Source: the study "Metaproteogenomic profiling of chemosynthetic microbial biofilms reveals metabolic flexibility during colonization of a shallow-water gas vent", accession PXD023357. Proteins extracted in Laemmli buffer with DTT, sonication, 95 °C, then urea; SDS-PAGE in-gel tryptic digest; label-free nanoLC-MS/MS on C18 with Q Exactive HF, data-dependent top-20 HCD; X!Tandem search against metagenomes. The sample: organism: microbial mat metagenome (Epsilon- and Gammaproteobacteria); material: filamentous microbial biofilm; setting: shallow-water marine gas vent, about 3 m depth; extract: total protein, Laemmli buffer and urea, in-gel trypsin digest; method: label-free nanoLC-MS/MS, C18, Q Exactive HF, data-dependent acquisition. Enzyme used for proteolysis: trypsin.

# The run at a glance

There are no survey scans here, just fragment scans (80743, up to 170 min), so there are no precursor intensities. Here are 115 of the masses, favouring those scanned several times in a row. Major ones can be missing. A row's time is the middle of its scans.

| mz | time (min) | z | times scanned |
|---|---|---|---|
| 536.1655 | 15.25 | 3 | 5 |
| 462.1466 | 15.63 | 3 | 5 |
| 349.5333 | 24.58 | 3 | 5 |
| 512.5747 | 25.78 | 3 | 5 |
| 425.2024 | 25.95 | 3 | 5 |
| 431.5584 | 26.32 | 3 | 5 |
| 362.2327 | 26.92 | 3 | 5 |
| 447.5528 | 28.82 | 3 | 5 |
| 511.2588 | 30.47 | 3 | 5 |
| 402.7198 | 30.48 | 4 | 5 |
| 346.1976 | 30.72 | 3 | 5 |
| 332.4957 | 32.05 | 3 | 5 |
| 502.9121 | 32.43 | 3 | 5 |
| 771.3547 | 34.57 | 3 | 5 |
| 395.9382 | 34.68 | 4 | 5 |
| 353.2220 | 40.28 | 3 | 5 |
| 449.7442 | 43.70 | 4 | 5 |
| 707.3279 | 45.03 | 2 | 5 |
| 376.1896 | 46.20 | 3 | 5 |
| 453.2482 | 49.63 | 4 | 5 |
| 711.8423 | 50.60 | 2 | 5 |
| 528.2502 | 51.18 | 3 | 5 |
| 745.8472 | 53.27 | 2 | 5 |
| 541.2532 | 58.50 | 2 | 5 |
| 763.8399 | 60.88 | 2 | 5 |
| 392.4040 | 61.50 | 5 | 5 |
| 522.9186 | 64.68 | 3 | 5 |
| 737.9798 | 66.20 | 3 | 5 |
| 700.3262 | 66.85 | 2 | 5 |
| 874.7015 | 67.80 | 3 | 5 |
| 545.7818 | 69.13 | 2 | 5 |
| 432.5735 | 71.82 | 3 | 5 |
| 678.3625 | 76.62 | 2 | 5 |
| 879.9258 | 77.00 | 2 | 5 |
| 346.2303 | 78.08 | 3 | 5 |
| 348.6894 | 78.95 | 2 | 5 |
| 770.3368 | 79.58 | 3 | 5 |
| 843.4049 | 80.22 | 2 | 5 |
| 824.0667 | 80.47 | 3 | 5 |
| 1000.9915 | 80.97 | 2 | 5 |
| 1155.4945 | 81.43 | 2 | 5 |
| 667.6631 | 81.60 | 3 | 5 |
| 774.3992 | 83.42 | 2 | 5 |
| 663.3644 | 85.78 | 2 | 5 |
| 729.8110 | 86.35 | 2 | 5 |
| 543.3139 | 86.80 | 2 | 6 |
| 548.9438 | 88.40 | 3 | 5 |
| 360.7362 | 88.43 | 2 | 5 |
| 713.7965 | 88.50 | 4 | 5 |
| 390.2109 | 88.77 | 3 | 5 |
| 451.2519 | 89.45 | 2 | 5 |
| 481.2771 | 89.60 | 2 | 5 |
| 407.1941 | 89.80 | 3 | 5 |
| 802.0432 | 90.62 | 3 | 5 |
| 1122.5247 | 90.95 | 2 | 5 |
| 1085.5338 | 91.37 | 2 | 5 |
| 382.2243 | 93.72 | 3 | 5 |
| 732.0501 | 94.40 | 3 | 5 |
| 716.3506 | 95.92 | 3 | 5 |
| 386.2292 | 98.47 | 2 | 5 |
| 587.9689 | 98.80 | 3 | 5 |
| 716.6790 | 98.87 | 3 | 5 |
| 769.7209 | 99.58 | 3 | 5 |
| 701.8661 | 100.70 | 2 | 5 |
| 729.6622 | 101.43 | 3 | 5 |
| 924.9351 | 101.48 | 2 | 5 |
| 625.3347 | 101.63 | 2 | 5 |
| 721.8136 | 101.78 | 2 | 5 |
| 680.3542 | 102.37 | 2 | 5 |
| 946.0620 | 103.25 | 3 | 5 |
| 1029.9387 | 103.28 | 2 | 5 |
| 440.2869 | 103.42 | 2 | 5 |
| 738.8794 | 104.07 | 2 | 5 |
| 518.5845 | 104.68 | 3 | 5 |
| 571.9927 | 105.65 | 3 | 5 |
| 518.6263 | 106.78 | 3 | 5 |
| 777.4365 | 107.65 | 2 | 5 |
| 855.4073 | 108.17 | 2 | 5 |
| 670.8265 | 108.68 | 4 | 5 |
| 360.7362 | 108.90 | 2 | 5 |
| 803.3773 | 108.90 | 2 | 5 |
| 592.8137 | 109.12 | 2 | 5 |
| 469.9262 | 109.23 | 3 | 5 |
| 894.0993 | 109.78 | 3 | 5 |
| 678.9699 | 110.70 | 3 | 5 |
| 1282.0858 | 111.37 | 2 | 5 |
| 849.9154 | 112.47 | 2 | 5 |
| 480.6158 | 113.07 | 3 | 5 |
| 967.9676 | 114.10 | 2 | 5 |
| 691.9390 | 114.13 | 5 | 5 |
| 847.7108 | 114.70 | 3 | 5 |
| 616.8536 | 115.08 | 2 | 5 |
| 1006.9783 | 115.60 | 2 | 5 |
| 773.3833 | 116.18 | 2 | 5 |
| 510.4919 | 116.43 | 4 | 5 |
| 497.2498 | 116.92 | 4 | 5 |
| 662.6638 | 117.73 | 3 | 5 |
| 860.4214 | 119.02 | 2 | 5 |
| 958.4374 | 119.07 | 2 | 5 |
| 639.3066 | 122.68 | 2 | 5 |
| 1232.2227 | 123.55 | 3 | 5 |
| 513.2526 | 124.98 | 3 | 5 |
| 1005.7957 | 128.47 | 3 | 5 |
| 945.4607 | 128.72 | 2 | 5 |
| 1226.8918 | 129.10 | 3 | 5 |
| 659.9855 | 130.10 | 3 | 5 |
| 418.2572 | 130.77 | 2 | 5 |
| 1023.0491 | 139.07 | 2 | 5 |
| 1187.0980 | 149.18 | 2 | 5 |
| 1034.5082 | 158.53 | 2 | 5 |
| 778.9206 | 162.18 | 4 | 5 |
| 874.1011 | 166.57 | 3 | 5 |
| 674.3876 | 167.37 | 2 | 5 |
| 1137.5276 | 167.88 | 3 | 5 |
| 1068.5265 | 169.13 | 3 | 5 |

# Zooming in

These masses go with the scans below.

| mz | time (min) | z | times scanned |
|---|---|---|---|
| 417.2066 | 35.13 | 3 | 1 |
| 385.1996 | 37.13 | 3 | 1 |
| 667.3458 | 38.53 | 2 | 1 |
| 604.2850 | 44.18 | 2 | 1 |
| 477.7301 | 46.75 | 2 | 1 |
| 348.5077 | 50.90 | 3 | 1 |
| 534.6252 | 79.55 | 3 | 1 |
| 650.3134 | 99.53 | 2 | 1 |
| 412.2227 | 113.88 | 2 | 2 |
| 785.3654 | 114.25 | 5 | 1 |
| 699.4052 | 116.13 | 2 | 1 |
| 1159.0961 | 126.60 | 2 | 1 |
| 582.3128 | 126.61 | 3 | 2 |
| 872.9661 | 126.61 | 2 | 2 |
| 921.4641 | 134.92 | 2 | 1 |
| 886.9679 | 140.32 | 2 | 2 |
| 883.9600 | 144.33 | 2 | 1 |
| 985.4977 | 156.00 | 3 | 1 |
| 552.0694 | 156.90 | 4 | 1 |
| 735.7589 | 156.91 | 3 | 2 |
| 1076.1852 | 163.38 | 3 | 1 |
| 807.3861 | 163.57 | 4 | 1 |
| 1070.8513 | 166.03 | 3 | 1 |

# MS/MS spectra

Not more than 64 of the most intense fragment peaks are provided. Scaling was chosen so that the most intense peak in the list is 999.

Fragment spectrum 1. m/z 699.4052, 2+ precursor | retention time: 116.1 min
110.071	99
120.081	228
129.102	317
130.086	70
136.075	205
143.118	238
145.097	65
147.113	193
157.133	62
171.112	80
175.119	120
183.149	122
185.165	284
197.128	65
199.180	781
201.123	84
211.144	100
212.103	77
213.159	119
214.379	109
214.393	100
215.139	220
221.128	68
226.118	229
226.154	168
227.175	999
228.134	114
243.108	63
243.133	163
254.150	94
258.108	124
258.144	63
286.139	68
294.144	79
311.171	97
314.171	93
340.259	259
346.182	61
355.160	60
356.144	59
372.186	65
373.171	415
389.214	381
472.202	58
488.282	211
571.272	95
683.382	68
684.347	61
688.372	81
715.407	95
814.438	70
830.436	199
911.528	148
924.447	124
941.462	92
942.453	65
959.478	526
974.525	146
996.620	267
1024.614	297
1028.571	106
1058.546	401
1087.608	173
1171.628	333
Peak assignments: 147.113 is y1+ +K, 389.214 is y3+ +NQ, 488.282 is y4+ +V, 715.407 is y6+ +NL, 830.436 is y7+ +D, 959.478 is y8+ +E, 1058.546 is y9+ +V, 1171.628 is y10+ +L, 227.175 is b2+ +IL, 340.259 is b3+ +L, 129.102 is y1-H2O+, 130.086 is y1-NH3+, 258.144 is y2-NH3+, 372.186 is y3-NH3+, 941.462 is y8-H2O+, 942.453 is y8-NH3+, 199.180 is a2+, 185.165 is internal-LV-CO, 213.159 is internal-LV, 228.134 is internal-NL, 243.108 is internal-NQ, 472.202 is internal-EDNL
Proposed sequence: ILLVEDNLVNQK
Confidence: near certain
Other possibilities: none found

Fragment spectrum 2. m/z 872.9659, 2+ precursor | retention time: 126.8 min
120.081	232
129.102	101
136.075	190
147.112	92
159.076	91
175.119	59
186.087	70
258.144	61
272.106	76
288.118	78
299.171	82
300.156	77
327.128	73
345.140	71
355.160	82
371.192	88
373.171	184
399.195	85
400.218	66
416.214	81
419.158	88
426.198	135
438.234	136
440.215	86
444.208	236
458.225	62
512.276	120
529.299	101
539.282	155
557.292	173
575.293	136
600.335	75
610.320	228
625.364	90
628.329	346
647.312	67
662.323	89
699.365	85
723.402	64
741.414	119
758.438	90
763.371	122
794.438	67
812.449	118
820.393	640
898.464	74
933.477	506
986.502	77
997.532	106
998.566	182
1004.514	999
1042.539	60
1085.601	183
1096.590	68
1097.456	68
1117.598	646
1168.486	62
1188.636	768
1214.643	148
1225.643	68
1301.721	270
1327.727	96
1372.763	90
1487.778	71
Peak assignments: 147.112 is y1+ +K, 438.234 is y4+ +GAY, 575.293 is y5+ +H, 662.323 is y6+ +S, 763.371 is y7+ +T, 820.393 is y8+ +G, 933.477 is y9+ +I, 1004.514 is y10+ +A, 1117.598 is y11+ +I, 1188.636 is y12+ +A, 1301.721 is y13+ +L, 1372.763 is y14+ +A, 1487.778 is y15+ +D, 159.076 is b2+ +TG, 258.144 is b3+ +V, 373.171 is b4+ +D, 444.208 is b5+ +A, 557.292 is b6+ +L, 628.329 is b7+ +A, 741.414 is b8+ +I, 812.449 is b9+ +A, 129.102 is y1-H2O+, 986.502 is y10-H2O+, 355.160 is b4-H2O+, 426.198 is b5-H2O+, 539.282 is b6-H2O+, 610.320 is b7-H2O+, 723.402 is b8-H2O+, 794.438 is b9-H2O+, 416.214 is a5+, 529.299 is a6+, 600.335 is a7+, 300.156 is internal-DAL, 371.192 is internal-DALA, 136.075 is imm Y
Proposed sequence: TGVDALAIAIGTSHGAYK
Confidence: near certain
Other possibilities: none found

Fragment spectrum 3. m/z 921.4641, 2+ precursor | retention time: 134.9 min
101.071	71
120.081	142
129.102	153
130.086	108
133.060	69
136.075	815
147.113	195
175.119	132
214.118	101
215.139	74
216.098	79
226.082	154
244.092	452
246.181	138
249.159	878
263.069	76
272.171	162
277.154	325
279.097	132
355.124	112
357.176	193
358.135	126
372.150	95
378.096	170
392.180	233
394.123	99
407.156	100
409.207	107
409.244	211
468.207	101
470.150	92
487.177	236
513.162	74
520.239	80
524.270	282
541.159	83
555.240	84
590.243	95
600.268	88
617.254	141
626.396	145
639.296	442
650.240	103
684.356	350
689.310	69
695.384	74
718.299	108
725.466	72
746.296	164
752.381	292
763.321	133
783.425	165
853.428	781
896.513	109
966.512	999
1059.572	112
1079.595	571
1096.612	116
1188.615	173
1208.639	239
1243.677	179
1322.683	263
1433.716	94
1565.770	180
Peak assignments: 147.113 is y1+ +K, 246.181 is y2+ +V, 409.244 is y3+ +Y, 524.270 is y4+ +D, 639.296 is y5+ +D, 752.381 is y6+ +I, 853.428 is y7+ +T, 966.512 is y8+ +L, 1079.595 is y9+ +I, 1208.639 is y10+ +E, 1322.683 is y11+ +N, 1565.770 is y13+ +DQ, 277.154 is b2+ +LY, 392.180 is b3+ +D, 520.239 is b4+ +Q, 763.321 is b6+ +NE, 129.102 is y1-H2O+, 130.086 is y1-NH3+, 1433.716 is y12-NH3+, 617.254 is b5-NH3+, 746.296 is b6-NH3+, 249.159 is a2+, 215.139 is internal-LT, 216.098 is internal-DQ-CO, 244.092 is internal-DQ, 279.097 is internal-YD, 357.176 is internal-NEI, 358.135 is internal-DQN, 372.150 is internal-QNE, 394.123 is internal-DDY, 407.156 is internal-YDQ, 487.177 is internal-DQNE, 101.071 is imm Q, 136.075 is imm Y
Proposed sequence: LYDQNEILTIDDYVK
Confidence: near certain
Other possibilities: none found

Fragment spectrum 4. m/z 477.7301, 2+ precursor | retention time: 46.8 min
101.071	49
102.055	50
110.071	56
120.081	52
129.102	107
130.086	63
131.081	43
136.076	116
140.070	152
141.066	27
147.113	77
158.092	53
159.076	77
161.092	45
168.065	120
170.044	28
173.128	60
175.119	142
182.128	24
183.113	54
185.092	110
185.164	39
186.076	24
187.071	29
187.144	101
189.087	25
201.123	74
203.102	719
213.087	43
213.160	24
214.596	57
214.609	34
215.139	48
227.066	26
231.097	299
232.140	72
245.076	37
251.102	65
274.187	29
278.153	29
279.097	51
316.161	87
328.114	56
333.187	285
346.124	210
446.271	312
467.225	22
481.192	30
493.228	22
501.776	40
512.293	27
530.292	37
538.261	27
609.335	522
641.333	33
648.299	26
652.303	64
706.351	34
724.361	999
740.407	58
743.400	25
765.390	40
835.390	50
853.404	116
Peak assignments: none
Proposed sequence: not identified

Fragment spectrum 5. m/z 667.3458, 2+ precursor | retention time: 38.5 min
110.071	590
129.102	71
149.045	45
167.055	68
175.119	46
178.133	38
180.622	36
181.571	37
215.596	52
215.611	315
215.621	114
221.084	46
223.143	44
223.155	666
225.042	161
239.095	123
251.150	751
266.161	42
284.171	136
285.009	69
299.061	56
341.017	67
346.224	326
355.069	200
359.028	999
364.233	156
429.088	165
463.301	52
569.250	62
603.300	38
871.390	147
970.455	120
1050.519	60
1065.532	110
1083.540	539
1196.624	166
Peak assignments: 284.171 is y2+ +HK, 970.455 is y9+, 1083.540 is y10+ +I, 1196.624 is y11+ +L, 251.150 is b2+ +HL, 364.233 is b3+ +I, 1050.519 is b10+, 129.102 is y1-H2O+, 266.161 is y2-H2O+, 1065.532 is y10-H2O+, 346.224 is b3-H2O+, 223.155 is a2+, 110.071 is imm H
Proposed sequence: HLIAGN(deam)KDAEHK
Confidence: likely
Other possibilities: none found

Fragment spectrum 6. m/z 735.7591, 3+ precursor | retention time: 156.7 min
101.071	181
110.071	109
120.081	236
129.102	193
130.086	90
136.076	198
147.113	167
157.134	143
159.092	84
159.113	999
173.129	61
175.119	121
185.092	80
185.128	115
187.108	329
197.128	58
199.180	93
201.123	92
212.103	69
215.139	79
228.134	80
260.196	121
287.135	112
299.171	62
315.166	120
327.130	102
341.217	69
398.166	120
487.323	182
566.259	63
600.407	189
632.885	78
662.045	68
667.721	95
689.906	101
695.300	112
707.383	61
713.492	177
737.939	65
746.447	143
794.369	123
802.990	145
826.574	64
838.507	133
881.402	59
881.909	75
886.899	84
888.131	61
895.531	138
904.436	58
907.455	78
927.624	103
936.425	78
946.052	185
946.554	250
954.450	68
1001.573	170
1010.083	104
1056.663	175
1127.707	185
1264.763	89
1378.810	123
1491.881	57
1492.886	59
Peak assignments: 147.113 is y1+ +K, 260.196 is y2+ +I, 487.323 is y5+ +GGL, 600.407 is y6+ +L, 713.492 is y7+ +I, 826.574 is y8+ +I, 927.624 is y9+ +T, 1056.663 is y10+ +E, 1127.707 is y11+ +A, 1264.763 is y12+ +H, 632.885 is y12++, 1378.810 is y13+ +N, 689.906 is y13++, 1491.881 is y14+ +I, 746.447 is y14++, 802.990 is y15++ +I, 838.507 is y16++ +A, 895.531 is y17++ +N, 946.052 is y18++ +T, 1010.083 is y19++ +Q, 187.108 is b2+ +SV, 315.166 is b3+ +Q, 129.102 is y1-H2O+, 130.086 is y1-NH3+, 737.939 is y14-NH3++, 1001.573 is y19-NH3++, 159.113 is a2+, 157.134 is internal-AI-CO, 185.128 is internal-AI, 197.128 is internal-TI-H2O, 215.139 is internal-TI, 228.134 is internal-VQ, 287.135 is internal-TNA, 299.171 is internal-NAI, 341.217 is internal-IIN, 101.071 is imm Q, 110.071 is imm H, 946.554 is y18++ isotope, 1492.886 is y14+ isotope
Proposed sequence: SVQTNAIINHAETIILGGLIK
Confidence: near certain
Other possibilities: none found

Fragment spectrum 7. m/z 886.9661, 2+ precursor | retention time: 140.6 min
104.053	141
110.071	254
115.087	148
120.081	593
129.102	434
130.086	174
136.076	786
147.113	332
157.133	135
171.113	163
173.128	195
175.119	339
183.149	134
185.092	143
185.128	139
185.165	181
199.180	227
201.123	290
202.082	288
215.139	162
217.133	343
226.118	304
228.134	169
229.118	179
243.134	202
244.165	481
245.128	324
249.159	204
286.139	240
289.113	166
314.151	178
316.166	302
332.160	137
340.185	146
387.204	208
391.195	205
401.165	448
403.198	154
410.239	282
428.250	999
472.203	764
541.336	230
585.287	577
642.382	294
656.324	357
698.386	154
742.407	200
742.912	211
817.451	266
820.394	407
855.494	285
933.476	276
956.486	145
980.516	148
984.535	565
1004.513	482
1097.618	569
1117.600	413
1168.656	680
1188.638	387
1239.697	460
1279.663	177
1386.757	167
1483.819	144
Relative to scan 2, this peptide measures about 28.00 Da heavier. The peaks in common include that scan's y1+, y8+, y9+, y10+, y11+ and y12+. Shifted by that mass: that scan's b3+ to 286.139, b4+ to 401.165, b5+ to 472.203, b6+ to 585.287, b7+ to 656.324.
Peak assignments: 147.113 is y1+ +K, 820.394 is y8+, 933.476 is y9+ +I, 1004.513 is y10+ +A, 1117.600 is y11+ +I, 1188.638 is y12+ +A, 286.139 is b3+ +(fo)-TGV, 401.165 is b4+ +D, 472.203 is b5+ +A, 585.287 is b6+ +L, 656.324 is b7+ +A, 129.102 is y1-H2O+, 130.086 is y1-NH3+, 110.071 is imm H, 136.076 is imm Y
Proposed sequence: (fo)-TGVDALAIAIGTSHGAYK
Confidence: likely
Other possibilities: T(fo)GVDALAIAIGTSHGAYK (long shot)
Localization is not certain.

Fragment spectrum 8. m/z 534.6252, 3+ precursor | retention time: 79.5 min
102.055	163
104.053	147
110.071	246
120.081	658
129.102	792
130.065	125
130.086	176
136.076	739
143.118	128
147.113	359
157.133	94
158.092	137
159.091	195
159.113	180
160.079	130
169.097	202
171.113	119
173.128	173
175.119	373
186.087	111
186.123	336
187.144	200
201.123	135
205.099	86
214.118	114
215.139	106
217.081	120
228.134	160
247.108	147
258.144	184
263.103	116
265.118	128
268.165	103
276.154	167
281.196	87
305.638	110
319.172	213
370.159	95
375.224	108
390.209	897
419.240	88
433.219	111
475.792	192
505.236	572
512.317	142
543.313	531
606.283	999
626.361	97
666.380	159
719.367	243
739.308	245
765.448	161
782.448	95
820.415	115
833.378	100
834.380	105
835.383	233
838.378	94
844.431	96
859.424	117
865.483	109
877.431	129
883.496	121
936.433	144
Peak assignments: none
Proposed sequence: no reliable match

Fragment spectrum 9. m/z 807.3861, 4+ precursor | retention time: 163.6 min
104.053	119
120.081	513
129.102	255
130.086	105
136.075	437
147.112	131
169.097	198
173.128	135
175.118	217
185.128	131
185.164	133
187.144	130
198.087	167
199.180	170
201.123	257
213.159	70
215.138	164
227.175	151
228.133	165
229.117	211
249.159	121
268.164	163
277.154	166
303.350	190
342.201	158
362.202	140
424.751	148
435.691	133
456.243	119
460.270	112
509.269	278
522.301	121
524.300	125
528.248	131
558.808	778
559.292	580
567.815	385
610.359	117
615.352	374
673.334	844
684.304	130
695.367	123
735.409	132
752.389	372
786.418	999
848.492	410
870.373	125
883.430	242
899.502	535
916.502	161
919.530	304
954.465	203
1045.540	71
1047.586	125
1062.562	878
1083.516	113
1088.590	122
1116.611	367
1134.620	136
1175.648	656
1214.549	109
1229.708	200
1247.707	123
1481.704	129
Peak assignments: 147.112 is y1+ +K, 362.202 is y3+ +TN, 509.269 is y4+ +F, 695.367 is y6+ +SV, 752.389 is y7+ +G, 883.430 is y8+ +M, 954.465 is y9+ +A, 1083.516 is y10+ +E, 1214.549 is y11+ +M, 1481.704 is y14+ +PAV, 870.373 is b7+, 435.691 is b7++, 129.102 is y1-H2O+, 130.086 is y1-NH3+, 104.053 is imm M, 120.081 is imm F
Proposed sequence: QTNHLEM(ox)IASENFTIPAVMEAMGSVFTNK
Confidence: very likely
Other possibilities: none found

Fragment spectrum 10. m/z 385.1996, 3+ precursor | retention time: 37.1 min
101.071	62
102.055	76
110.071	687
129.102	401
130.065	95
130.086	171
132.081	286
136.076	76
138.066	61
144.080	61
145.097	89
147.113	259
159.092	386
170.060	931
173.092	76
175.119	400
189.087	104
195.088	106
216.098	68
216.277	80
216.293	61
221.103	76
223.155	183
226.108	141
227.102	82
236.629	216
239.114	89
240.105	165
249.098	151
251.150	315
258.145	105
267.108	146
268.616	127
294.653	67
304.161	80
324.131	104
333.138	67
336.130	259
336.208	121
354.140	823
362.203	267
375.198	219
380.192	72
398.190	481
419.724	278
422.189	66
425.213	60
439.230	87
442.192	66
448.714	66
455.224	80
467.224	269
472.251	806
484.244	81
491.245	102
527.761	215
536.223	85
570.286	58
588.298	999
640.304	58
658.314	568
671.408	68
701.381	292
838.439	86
Peak assignments: 147.113 is y1+ +K, 362.203 is y3+ +SQ, 491.245 is y4+ +E, 588.298 is y5+ +P, 294.653 is y5++, 701.381 is y6+ +L, 838.439 is y7+ +H, 419.724 is y7++, 484.244 is y8++ +E, 527.761 is y9++ +S, 129.102 is y1-H2O+, 130.086 is y1-NH3+, 258.145 is y2-NH3+, 173.092 is y3-NH3++, 570.286 is y5-H2O+, 336.130 is internal-SEH-H2O, 354.140 is internal-SEH, 380.192 is internal-EHL, 442.192 is internal-PESQ, 467.224 is internal-SEHL, 101.071 is imm Q, 102.055 is imm E, 110.071 is imm H
Proposed sequence: VSEHLPESQK
Confidence: near certain
Other possibilities: none found

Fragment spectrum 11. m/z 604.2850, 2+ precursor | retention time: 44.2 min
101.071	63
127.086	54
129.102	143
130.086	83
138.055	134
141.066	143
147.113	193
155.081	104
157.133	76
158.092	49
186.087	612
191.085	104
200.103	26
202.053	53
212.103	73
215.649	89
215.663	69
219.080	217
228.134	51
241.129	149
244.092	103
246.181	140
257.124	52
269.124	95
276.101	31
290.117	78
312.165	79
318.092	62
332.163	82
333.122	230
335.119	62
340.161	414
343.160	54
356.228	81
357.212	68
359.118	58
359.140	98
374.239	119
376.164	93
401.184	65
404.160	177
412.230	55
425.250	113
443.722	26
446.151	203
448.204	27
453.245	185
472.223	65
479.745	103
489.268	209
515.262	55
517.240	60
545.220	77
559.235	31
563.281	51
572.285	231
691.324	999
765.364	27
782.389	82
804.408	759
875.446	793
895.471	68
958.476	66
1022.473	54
Peak assignments: 147.113 is y1+ +K, 246.181 is y2+ +V, 374.239 is y3+ +Q, 489.268 is y4+ +D, 691.324 is y6+ +SD, 804.408 is y7+ +L, 1022.473 is y9+ +MS, 186.087 is b3+ +GGA, 404.160 is b5+ +MS, 517.240 is b6+ +L, 129.102 is y1-H2O+, 130.086 is y1-NH3+, 356.228 is y3-H2O+, 357.212 is y3-NH3+, 158.092 is a3+, 376.164 is a5+, 290.117 is internal-AMS, 318.092 is internal-SDD, 332.163 is internal-MSL, 343.160 is internal-DQV, 359.118 is internal-DDQ, 446.151 is internal-SDDQ, 101.071 is imm Q
Proposed sequence: GGAMSLSDDQVK
Confidence: near certain
Other possibilities: none found

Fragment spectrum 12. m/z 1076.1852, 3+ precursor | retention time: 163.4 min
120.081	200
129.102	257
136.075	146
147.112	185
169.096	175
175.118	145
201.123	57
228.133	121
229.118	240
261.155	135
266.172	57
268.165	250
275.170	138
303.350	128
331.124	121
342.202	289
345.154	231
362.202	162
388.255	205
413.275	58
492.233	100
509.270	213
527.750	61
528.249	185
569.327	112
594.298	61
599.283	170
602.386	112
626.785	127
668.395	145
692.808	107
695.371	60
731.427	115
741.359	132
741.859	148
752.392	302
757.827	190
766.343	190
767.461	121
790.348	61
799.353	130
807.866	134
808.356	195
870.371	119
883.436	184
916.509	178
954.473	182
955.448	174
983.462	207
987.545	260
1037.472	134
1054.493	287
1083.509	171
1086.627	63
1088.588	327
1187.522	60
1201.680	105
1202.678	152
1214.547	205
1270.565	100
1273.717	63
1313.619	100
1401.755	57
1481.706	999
The same neutral mass as scan 9, at another charge and at about the same time. The peaks in common include scan 9's y4+, y6+, y7+, y8+, y9+, y10+, y11+ and y14+.
Peak assignments: 147.112 is y1+ +K, 261.155 is y2+ +N, 362.202 is y3+ +T, 509.270 is y4+ +F, 695.371 is y6+ +SV, 752.392 is y7+ +G, 883.436 is y8+ +M, 954.473 is y9+ +A, 1083.509 is y10+ +E, 1214.547 is y11+ +M, 1313.619 is y12+ +V, 1481.706 is y14+ +PA, 741.359 is y14++, 594.298 is b5+, 870.371 is b7+ +EM(ox), 983.462 is b8+ +I, 492.233 is b8++, 1054.493 is b9+ +A, 527.750 is b9++, 1270.565 is b11+ +SE, 692.808 is b12++ +N, 766.343 is b13++ +F, 129.102 is y1-H2O+, 1037.472 is b9-NH3+, 626.785 is b11-H2O++, 757.827 is b13-NH3++, 807.866 is b14-H2O++, 808.356 is b14-NH3++, 169.096 is internal-PA, 268.165 is internal-PAV, 331.124 is internal-SEN, 528.249 is internal-PAVME, 599.283 is internal-PAVMEA, 120.081 is imm F, 741.859 is y14++ isotope
Proposed sequence: QTNHLEM(ox)IASENFTIPAVMEAMGSVFTNK
Confidence: very likely
Other possibilities: none found

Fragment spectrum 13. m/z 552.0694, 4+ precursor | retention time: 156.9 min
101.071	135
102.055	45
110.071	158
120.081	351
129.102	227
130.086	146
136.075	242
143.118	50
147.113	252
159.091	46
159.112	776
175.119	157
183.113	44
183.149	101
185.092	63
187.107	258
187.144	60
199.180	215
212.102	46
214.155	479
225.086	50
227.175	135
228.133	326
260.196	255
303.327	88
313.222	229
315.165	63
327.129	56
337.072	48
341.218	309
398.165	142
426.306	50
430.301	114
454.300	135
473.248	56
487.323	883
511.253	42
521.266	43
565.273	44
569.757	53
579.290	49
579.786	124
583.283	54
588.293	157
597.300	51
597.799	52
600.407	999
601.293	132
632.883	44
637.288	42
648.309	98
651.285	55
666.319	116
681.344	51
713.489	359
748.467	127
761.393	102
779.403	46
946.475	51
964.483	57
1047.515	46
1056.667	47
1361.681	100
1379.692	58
The same neutral mass as scan 6, in a different charge state and at about the same time. Shared peaks include scan 6's b3+, y1+, y2+, y5+, y6+, y7+, y10+ and y12++.
Peak assignments: 147.113 is y1+ +K, 260.196 is y2+ +I, 187.144 is y3++ +L, 430.301 is y4+ +G, 487.323 is y5+ +G, 600.407 is y6+ +L, 713.489 is y7+ +I, 1056.667 is y10+ +ETI, 632.883 is y12++ +HA, 187.107 is b2+ +SV, 315.165 is b3+ +Q, 601.293 is b6+ +TNA, 1379.692 is b13+, 129.102 is y1-H2O+, 130.086 is y1-NH3+, 583.283 is b6-H2O+, 1361.681 is b13-H2O+, 681.344 is b13-H2O++, 159.112 is a2+, 199.180 is internal-II-CO, 227.175 is internal-II, 228.133 is internal-VQ, 341.218 is internal-IIN, 101.071 is imm Q, 102.055 is imm E, 110.071 is imm H
Proposed sequence: SVQTNAIINHAETIILGGLIK
Confidence: near certain
Other possibilities: none found

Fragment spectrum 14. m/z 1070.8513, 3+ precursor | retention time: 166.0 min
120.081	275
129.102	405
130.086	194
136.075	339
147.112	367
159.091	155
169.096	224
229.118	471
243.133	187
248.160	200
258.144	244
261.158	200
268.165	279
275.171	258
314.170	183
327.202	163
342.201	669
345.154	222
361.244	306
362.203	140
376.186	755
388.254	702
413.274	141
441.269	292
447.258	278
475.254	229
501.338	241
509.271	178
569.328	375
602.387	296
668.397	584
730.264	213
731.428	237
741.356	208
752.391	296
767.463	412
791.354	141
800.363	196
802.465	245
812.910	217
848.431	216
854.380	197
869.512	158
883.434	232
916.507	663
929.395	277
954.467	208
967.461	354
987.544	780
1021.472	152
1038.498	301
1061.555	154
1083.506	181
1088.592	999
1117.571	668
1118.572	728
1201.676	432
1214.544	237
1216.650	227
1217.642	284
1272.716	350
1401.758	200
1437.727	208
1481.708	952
Compared with scan 9, the neutral mass is about 15.98 Da lighter. The peaks in common include that scan's y3+, y4+, y7+, y8+, y9+, y10+, y11+ and y14+. Moved by the same mass: that scan's b7+ to 854.380.
Peak assignments: 147.112 is y1+ +K, 261.158 is y2+ +N, 362.203 is y3+ +T, 509.271 is y4+ +F, 752.391 is y7+ +GSV, 883.434 is y8+ +M, 954.467 is y9+ +A, 1083.506 is y10+ +E, 1214.544 is y11+ +M, 1481.708 is y14+ +PAV, 741.356 is y14++, 848.431 is y16++ +TI, 854.380 is b7+, 967.461 is b8+ +I, 1038.498 is b9+ +A, 129.102 is y1-H2O+, 130.086 is y1-NH3+, 1021.472 is b9-NH3+, 800.363 is b14-NH3++, 268.165 is internal-PAV, 120.081 is imm F
Proposed sequence: QTNHLEMIASENFTIPAVMEAMGSVFTNK
Confidence: near certain
Other possibilities: none found

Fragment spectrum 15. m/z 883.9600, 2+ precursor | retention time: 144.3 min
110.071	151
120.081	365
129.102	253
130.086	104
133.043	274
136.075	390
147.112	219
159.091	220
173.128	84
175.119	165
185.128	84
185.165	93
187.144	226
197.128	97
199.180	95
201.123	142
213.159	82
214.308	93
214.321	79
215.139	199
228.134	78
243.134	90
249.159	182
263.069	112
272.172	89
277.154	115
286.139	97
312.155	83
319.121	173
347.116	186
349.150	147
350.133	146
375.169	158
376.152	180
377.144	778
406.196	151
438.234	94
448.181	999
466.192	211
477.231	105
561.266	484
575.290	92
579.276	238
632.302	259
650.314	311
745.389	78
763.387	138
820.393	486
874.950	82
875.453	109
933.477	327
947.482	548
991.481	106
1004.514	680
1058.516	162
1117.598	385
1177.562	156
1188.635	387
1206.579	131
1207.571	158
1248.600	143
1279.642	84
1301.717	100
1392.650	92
Compared with scan 2, this peptide measures about 21.99 Da heavier. The peaks in common include scan 2's y4+, y5+, y8+, y9+, y10+, y11+, y12+ and y13+. Moved by the same mass: that scan's b5+ to 466.192, b6+ to 579.276, b7+ to 650.314.
Peak assignments: 147.112 is y1+ +K, 438.234 is y4+ +GAY, 575.290 is y5+ +H, 820.393 is y8+ +GTS, 933.477 is y9+ +I, 1004.514 is y10+ +A, 1117.598 is y11+ +I, 1188.635 is y12+ +A, 1301.717 is y13+ +L, 466.192 is b5+, 579.276 is b6+ +L, 650.314 is b7+ +A, 129.102 is y1-H2O+, 130.086 is y1-NH3+, 377.144 is b4-H2O+, 448.181 is b5-H2O+, 561.266 is b6-H2O+, 632.302 is b7-H2O+, 745.389 is b8-H2O+, 874.950 is precursor-H2O++, 185.128 is internal-AL, 110.071 is imm H, 136.075 is imm Y, 875.453 is precursor-H2O++ isotope
Proposed sequence: TGVDALAIAIGTSHGAYK and a sodium ion in place of a proton (+21.982 Da), position not fixed by the fragments
Confidence: very likely
Other possibilities: none found

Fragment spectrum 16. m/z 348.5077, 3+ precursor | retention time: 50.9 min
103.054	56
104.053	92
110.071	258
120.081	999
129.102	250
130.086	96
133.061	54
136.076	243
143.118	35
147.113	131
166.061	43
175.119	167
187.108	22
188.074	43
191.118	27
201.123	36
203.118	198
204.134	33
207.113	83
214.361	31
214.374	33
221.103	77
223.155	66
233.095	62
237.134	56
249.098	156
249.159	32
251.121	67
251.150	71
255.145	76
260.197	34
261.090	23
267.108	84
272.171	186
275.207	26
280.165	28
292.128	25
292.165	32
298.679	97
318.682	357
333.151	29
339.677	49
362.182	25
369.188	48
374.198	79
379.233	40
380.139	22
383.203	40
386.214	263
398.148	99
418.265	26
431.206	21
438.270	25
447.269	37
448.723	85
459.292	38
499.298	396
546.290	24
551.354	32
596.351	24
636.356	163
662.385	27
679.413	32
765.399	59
Peak assignments: 175.119 is y1+ +R, 272.171 is y2+ +P, 386.214 is y3+ +N, 499.298 is y4+ +L, 636.356 is y5+ +H, 318.682 is y5++, 765.399 is y6+ +E, 383.203 is y6++, 448.723 is y7++ +M, 255.145 is y2-NH3+, 369.188 is y3-NH3+, 374.198 is y6-H2O++, 251.121 is a2+, 223.155 is internal-HL-CO, 233.095 is internal-ME-CO, 249.098 is internal-EH-H2O, 251.150 is internal-HL, 261.090 is internal-ME, 267.108 is internal-EH, 380.139 is internal-MEH-H2O, 398.148 is internal-MEH, 104.053 is imm M, 110.071 is imm H, 120.081 is imm F
Proposed sequence: FMEHLNPR
Confidence: near certain
Other possibilities: none found

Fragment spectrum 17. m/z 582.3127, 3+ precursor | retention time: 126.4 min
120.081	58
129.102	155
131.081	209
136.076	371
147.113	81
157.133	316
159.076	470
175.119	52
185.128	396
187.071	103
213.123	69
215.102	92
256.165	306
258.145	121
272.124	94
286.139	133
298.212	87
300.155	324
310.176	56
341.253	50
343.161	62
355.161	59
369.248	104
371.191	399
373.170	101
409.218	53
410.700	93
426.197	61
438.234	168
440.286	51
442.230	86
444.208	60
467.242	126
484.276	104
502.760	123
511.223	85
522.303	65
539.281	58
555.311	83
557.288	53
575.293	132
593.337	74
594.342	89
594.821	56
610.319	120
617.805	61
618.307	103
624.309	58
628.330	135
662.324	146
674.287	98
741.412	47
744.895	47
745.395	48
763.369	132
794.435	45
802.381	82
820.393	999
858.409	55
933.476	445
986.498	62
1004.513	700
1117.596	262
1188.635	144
Same neutral mass as scan 2, at another charge and at about the same time. Recurring here: scan 2's y5+, y6+, y7+, y8+, y9+, y10+, y11+ and y12+.
Peak assignments: 147.113 is y1+ +K, 310.176 is y2+ +Y, 438.234 is y4+ +GA, 575.293 is y5+ +H, 662.324 is y6+ +S, 763.369 is y7+ +T, 820.393 is y8+ +G, 410.700 is y8++, 933.476 is y9+ +I, 467.242 is y9++, 1004.513 is y10+ +A, 502.760 is y10++, 1117.596 is y11+ +I, 1188.635 is y12+ +A, 594.821 is y12++, 159.076 is b2+ +TG, 258.145 is b3+ +V, 373.170 is b4+ +D, 444.208 is b5+ +A, 557.288 is b6+ +L, 628.330 is b7+ +A, 741.412 is b8+ +I, 129.102 is y1-H2O+, 802.381 is y8-H2O+, 986.498 is y10-H2O+, 355.161 is b4-H2O+, 426.197 is b5-H2O+, 539.281 is b6-H2O+, 610.319 is b7-H2O+, 794.435 is b9-H2O+, 131.081 is a2+, 157.133 is internal-AL-CO, 185.128 is internal-AL, 187.071 is internal-DA, 215.102 is internal-VD, 256.165 is internal-ALA, 272.124 is internal-GVD, 286.139 is internal-VDA, 298.212 is internal-LAI, 300.155 is internal-DAL, 343.161 is internal-GVDA, 369.248 is internal-ALAI, 371.191 is internal-DALA, 136.076 is imm Y
Proposed sequence: TGVDALAIAIGTSHGAYK
Confidence: near certain
Other possibilities: none found

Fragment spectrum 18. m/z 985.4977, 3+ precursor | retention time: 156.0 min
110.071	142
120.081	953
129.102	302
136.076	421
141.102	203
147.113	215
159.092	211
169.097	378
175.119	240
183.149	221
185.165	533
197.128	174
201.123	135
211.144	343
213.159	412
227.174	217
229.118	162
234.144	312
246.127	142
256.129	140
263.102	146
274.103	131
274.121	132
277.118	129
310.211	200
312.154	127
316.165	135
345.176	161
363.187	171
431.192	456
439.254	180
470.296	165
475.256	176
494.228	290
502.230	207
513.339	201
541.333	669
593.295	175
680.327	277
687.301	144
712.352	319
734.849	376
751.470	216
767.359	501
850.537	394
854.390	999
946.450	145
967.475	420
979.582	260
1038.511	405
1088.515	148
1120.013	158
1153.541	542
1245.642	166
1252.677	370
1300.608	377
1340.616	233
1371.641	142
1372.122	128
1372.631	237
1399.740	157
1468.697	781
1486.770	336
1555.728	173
Peak assignments: 147.113 is y1+ +K, 234.144 is y2+ +S, 363.187 is y3+ +E, 494.228 is y4+ +M, 593.295 is y5+ +V, 680.327 is y6+ +S, 767.359 is y7+ +S, 854.390 is y8+ +S, 967.475 is y9+ +L, 1038.511 is y10+ +A, 1153.541 is y11+ +D, 1300.608 is y12+ +F, 1371.641 is y13+ +A, 1468.697 is y14+ +P, 734.849 is y14++, 1555.728 is y15+ +S, 470.296 is b4+, 541.333 is b5+ +A, 751.470 is b7+ +PL, 850.537 is b8+ +V, 979.582 is b9+ +E, 1252.677 is b12+ +SAD, 1399.740 is b13+ +F, 1486.770 is b14+ +S, 129.102 is y1-H2O+, 345.176 is y3-H2O+, 513.339 is a5+, 141.102 is internal-AP-CO, 169.097 is internal-AP, 183.149 is internal-PL-CO, 185.165 is internal-LV-CO, 201.123 is internal-LS, 211.144 is internal-PL, 213.159 is internal-LV, 229.118 is internal-ID, 256.129 is internal-SPA, 263.102 is internal-DF, 274.103 is internal-SAD, 310.211 is internal-PLV, 316.165 is internal-PAF, 431.192 is internal-PAFD, 439.254 is internal-PLVE, 502.230 is internal-PAFDA, 120.081 is imm F
Proposed sequence: KIDLAPLVESADFSPAFDALSSSVMESK
Confidence: near certain
Other possibilities: none found

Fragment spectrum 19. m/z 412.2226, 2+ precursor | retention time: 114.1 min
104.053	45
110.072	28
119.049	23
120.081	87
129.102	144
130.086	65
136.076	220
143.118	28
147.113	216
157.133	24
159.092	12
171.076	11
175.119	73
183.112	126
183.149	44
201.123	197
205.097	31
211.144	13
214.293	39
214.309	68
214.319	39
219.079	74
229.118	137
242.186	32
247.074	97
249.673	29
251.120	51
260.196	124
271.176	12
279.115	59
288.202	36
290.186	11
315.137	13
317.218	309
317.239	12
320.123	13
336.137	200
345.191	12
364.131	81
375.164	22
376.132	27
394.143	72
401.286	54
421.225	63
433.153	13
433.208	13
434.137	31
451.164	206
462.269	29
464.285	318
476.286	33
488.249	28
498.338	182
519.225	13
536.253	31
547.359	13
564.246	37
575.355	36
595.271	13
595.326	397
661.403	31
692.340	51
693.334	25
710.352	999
Peak assignments: 147.113 is y1+ +K, 260.196 is y2+ +I, 317.218 is y3+ +G, 464.285 is y4+ +F, 595.326 is y5+ +M, 710.352 is y6+ +D, 229.118 is b2+ +ID, 564.246 is b5+ +MFG, 129.102 is y1-H2O+, 130.086 is y1-NH3+, 242.186 is y2-H2O+, 692.340 is y6-H2O+, 201.123 is a2+, 536.253 is a5+, 205.097 is internal-FG, 219.079 is internal-DM-CO, 247.074 is internal-DM, 251.120 is internal-MF-CO, 279.115 is internal-MF, 336.137 is internal-MFG, 394.143 is internal-DMF, 451.164 is internal-DMFG, 104.053 is imm M, 120.081 is imm F
Proposed sequence: IDMFGIK
Confidence: very likely
Other possibilities: none found

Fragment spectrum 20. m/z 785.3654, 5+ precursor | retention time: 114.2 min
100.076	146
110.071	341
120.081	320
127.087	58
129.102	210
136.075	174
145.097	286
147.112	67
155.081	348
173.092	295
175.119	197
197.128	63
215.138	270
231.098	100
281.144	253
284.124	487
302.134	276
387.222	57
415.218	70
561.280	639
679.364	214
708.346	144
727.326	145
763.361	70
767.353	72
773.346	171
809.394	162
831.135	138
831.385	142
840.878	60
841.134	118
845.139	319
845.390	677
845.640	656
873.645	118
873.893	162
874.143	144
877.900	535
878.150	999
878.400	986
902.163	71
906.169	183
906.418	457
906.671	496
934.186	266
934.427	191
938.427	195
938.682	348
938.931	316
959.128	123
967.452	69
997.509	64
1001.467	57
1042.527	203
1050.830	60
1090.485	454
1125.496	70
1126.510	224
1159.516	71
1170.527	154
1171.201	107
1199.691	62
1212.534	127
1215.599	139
Peak assignments: 175.119 is y1+ +R, 561.280 is y5+, 281.144 is y5++, 708.346 is y6+ +F, 809.394 is y7+ +T, 1125.496 is y10+ +SND, 1212.534 is y11+ +S, 763.361 is y14++ +KGQ, 1090.485 is y20++, 727.326 is y20+++, 967.452 is y26+++, 1126.510 is y31+++, 173.092 is b2+ +AT, 302.134 is b3+ +E, 415.218 is b4+ +I, 906.418 is y8-H2O+, 155.081 is b2-H2O+, 284.124 is b3-H2O+, 145.097 is a2+, 387.222 is a4+, 110.071 is imm H, 120.081 is imm F
Proposed sequence: ATEIMGGDFTKENLVHPNDDVNKGQSSNDTFPTGMR
Confidence: very likely
Other possibilities: none found

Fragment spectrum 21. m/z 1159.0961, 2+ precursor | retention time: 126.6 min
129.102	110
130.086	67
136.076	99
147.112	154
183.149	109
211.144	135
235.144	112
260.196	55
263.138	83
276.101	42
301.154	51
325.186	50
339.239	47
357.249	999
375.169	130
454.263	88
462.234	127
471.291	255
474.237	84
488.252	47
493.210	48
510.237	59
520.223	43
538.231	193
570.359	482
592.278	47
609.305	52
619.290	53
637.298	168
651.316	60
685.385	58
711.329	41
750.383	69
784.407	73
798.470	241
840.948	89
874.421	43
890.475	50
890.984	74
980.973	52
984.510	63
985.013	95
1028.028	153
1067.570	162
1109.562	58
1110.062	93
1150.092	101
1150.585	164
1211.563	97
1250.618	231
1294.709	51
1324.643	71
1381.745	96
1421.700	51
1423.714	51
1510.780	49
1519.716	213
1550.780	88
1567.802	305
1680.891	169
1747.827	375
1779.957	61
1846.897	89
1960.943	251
Peak assignments: 147.112 is y1+ +K, 260.196 is y2+ +L, 357.249 is y3+ +P, 471.291 is y4+ +N, 570.359 is y5+ +V, 685.385 is y6+ +D, 798.470 is y7+ +L, 1067.570 is y10+ +PGD, 1294.709 is y12+ +AR, 1381.745 is y13+ +S, 1510.780 is y14+ +E, 1567.802 is y15+ +G, 784.407 is y15++, 1680.891 is y16+ +I, 840.948 is y16++, 1779.957 is y17+ +V, 890.475 is y17++, 984.510 is y19++ +GM, 1028.028 is y20++ +S, 1109.562 is y21++ +Y, 263.138 is b2+ +VY, 538.231 is b5+ +SGM, 637.298 is b6+ +V, 750.383 is b7+ +I, 1250.618 is b12+, 1519.716 is b15+ +PGD, 1747.827 is b17+ +LD, 874.421 is b17++, 1846.897 is b18+ +V, 1960.943 is b19+ +N, 980.973 is b19++, 129.102 is y1-H2O+, 130.086 is y1-NH3+, 339.239 is y3-H2O+, 454.263 is y4-NH3+, 1550.780 is y15-NH3+, 520.223 is b5-H2O+, 619.290 is b6-H2O+, 235.144 is a2+, 510.237 is a5+, 609.305 is a6+, 1150.092 is precursor-H2O++, 1150.585 is precursor-NH3++, 183.149 is internal-PL-CO, 211.144 is internal-PL, 276.101 is internal-SGM, 325.186 is internal-NPL, 375.169 is internal-SGMV, 136.076 is imm Y, 890.984 is y17++ isotope, 985.013 is y19++ isotope, 1110.062 is y21++ isotope
Proposed sequence: VYSGMVIGESARPGDLDVNPLK
Confidence: likely
Other possibilities: VYAGM(ox)VIGESARPGDLDVNPLK (long shot)
Different peptides fit this precursor.

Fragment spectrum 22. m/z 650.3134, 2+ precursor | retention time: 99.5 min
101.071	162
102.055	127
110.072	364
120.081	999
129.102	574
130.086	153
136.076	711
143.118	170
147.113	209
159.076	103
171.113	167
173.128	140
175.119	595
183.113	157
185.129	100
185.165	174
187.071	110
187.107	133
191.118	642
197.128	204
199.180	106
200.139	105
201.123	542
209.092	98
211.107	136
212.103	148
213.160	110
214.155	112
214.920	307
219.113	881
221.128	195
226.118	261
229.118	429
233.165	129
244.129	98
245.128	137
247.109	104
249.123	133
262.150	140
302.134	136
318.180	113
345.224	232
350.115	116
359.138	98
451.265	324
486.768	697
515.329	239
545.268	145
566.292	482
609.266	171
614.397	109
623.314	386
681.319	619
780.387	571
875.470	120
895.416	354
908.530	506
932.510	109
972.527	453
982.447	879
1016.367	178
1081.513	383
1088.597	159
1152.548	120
Peak assignments: 175.119 is y1+ +R, 451.265 is y3+ +LY, 566.292 is y4+ +D, 681.319 is y5+ +N(deam), 780.387 is y6+ +V, 895.416 is y7+ +D, 982.447 is y8+ +S, 1081.513 is y9+ +V, 1152.548 is y10+ +A, 219.113 is b2+ +FA, 318.180 is b3+ +V, 191.118 is a2+, 143.118 is internal-AV-CO, 171.113 is internal-AV, 187.107 is internal-VS, 201.123 is internal-DL-CO, 229.118 is internal-DL, 302.134 is internal-VSD, 120.081 is imm F, 136.076 is imm Y
Proposed sequence: FAVSDVN(deam)DLYR
Confidence: near certain
Other possibilities: none found

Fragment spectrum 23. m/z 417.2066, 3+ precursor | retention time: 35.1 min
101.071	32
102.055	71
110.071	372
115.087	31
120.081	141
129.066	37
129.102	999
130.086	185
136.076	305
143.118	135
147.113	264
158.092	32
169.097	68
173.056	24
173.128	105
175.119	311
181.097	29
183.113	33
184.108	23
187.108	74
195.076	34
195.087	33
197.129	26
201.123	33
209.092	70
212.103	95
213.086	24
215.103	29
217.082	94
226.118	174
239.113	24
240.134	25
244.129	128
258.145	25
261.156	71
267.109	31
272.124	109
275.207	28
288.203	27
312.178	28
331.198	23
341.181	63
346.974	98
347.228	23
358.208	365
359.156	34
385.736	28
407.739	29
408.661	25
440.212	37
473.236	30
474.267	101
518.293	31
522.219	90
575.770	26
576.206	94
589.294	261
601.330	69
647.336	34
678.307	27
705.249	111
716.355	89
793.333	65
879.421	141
Peak assignments: 147.113 is y1+ +K, 261.156 is y2+ +N, 358.208 is y3+ +P, 473.236 is y4+ +D, 601.330 is y5+ +K, 716.355 is y6+ +D, 879.421 is y7+ +Y, 440.212 is y7++, 575.770 is y10++ +DGV, 215.103 is b2+ +VD, 272.124 is b3+ +G, 129.102 is y1-H2O+, 130.086 is y1-NH3+, 341.181 is y3-NH3+, 187.108 is a2+, 244.129 is a3+, 359.156 is internal-DKD, 522.219 is internal-YDKD, 136.076 is imm Y
Proposed sequence: VDGVYDKDPNK
Confidence: near certain
Other possibilities: none found

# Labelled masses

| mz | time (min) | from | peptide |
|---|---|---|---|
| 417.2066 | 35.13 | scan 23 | VDGVYDKDPNK |
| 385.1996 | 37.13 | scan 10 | VSEHLPESQK |
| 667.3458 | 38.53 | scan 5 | HLIAGN(deam)KDAEHK (uncertain) |
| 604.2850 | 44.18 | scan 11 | GGAMSLSDDQVK |
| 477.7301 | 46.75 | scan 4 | unlabelled |
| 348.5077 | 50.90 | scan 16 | FMEHLNPR |
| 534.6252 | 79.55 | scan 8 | unlabelled |
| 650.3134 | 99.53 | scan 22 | FAVSDVN(deam)DLYR |
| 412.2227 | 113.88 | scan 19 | IDMFGIK |
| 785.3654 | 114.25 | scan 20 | ATEIMGGDFTKENLVHPNDDVNKGQSSNDTFPTGMR |
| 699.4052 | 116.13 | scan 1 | ILLVEDNLVNQK |
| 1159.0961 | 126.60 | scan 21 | VYSGMVIGESARPGDLDVNPLK (uncertain) |
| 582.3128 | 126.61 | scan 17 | TGVDALAIAIGTSHGAYK |
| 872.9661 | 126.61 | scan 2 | TGVDALAIAIGTSHGAYK |
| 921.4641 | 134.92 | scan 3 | LYDQNEILTIDDYVK |
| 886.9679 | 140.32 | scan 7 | (fo)-TGVDALAIAIGTSHGAYK (site uncertain) |
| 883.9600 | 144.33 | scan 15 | TGVDALAIAIGTSHGAYK plus a sodium ion in place of a proton (+21.982 Da), site not determined |
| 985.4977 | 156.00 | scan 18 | KIDLAPLVESADFSPAFDALSSSVMESK |
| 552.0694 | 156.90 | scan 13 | SVQTNAIINHAETIILGGLIK |
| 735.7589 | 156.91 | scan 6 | SVQTNAIINHAETIILGGLIK |
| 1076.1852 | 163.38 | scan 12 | QTNHLEM(ox)IASENFTIPAVMEAMGSVFTNK |
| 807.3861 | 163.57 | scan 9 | QTNHLEM(ox)IASENFTIPAVMEAMGSVFTNK |
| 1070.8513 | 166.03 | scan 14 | QTNHLEMIASENFTIPAVMEAMGSVFTNK |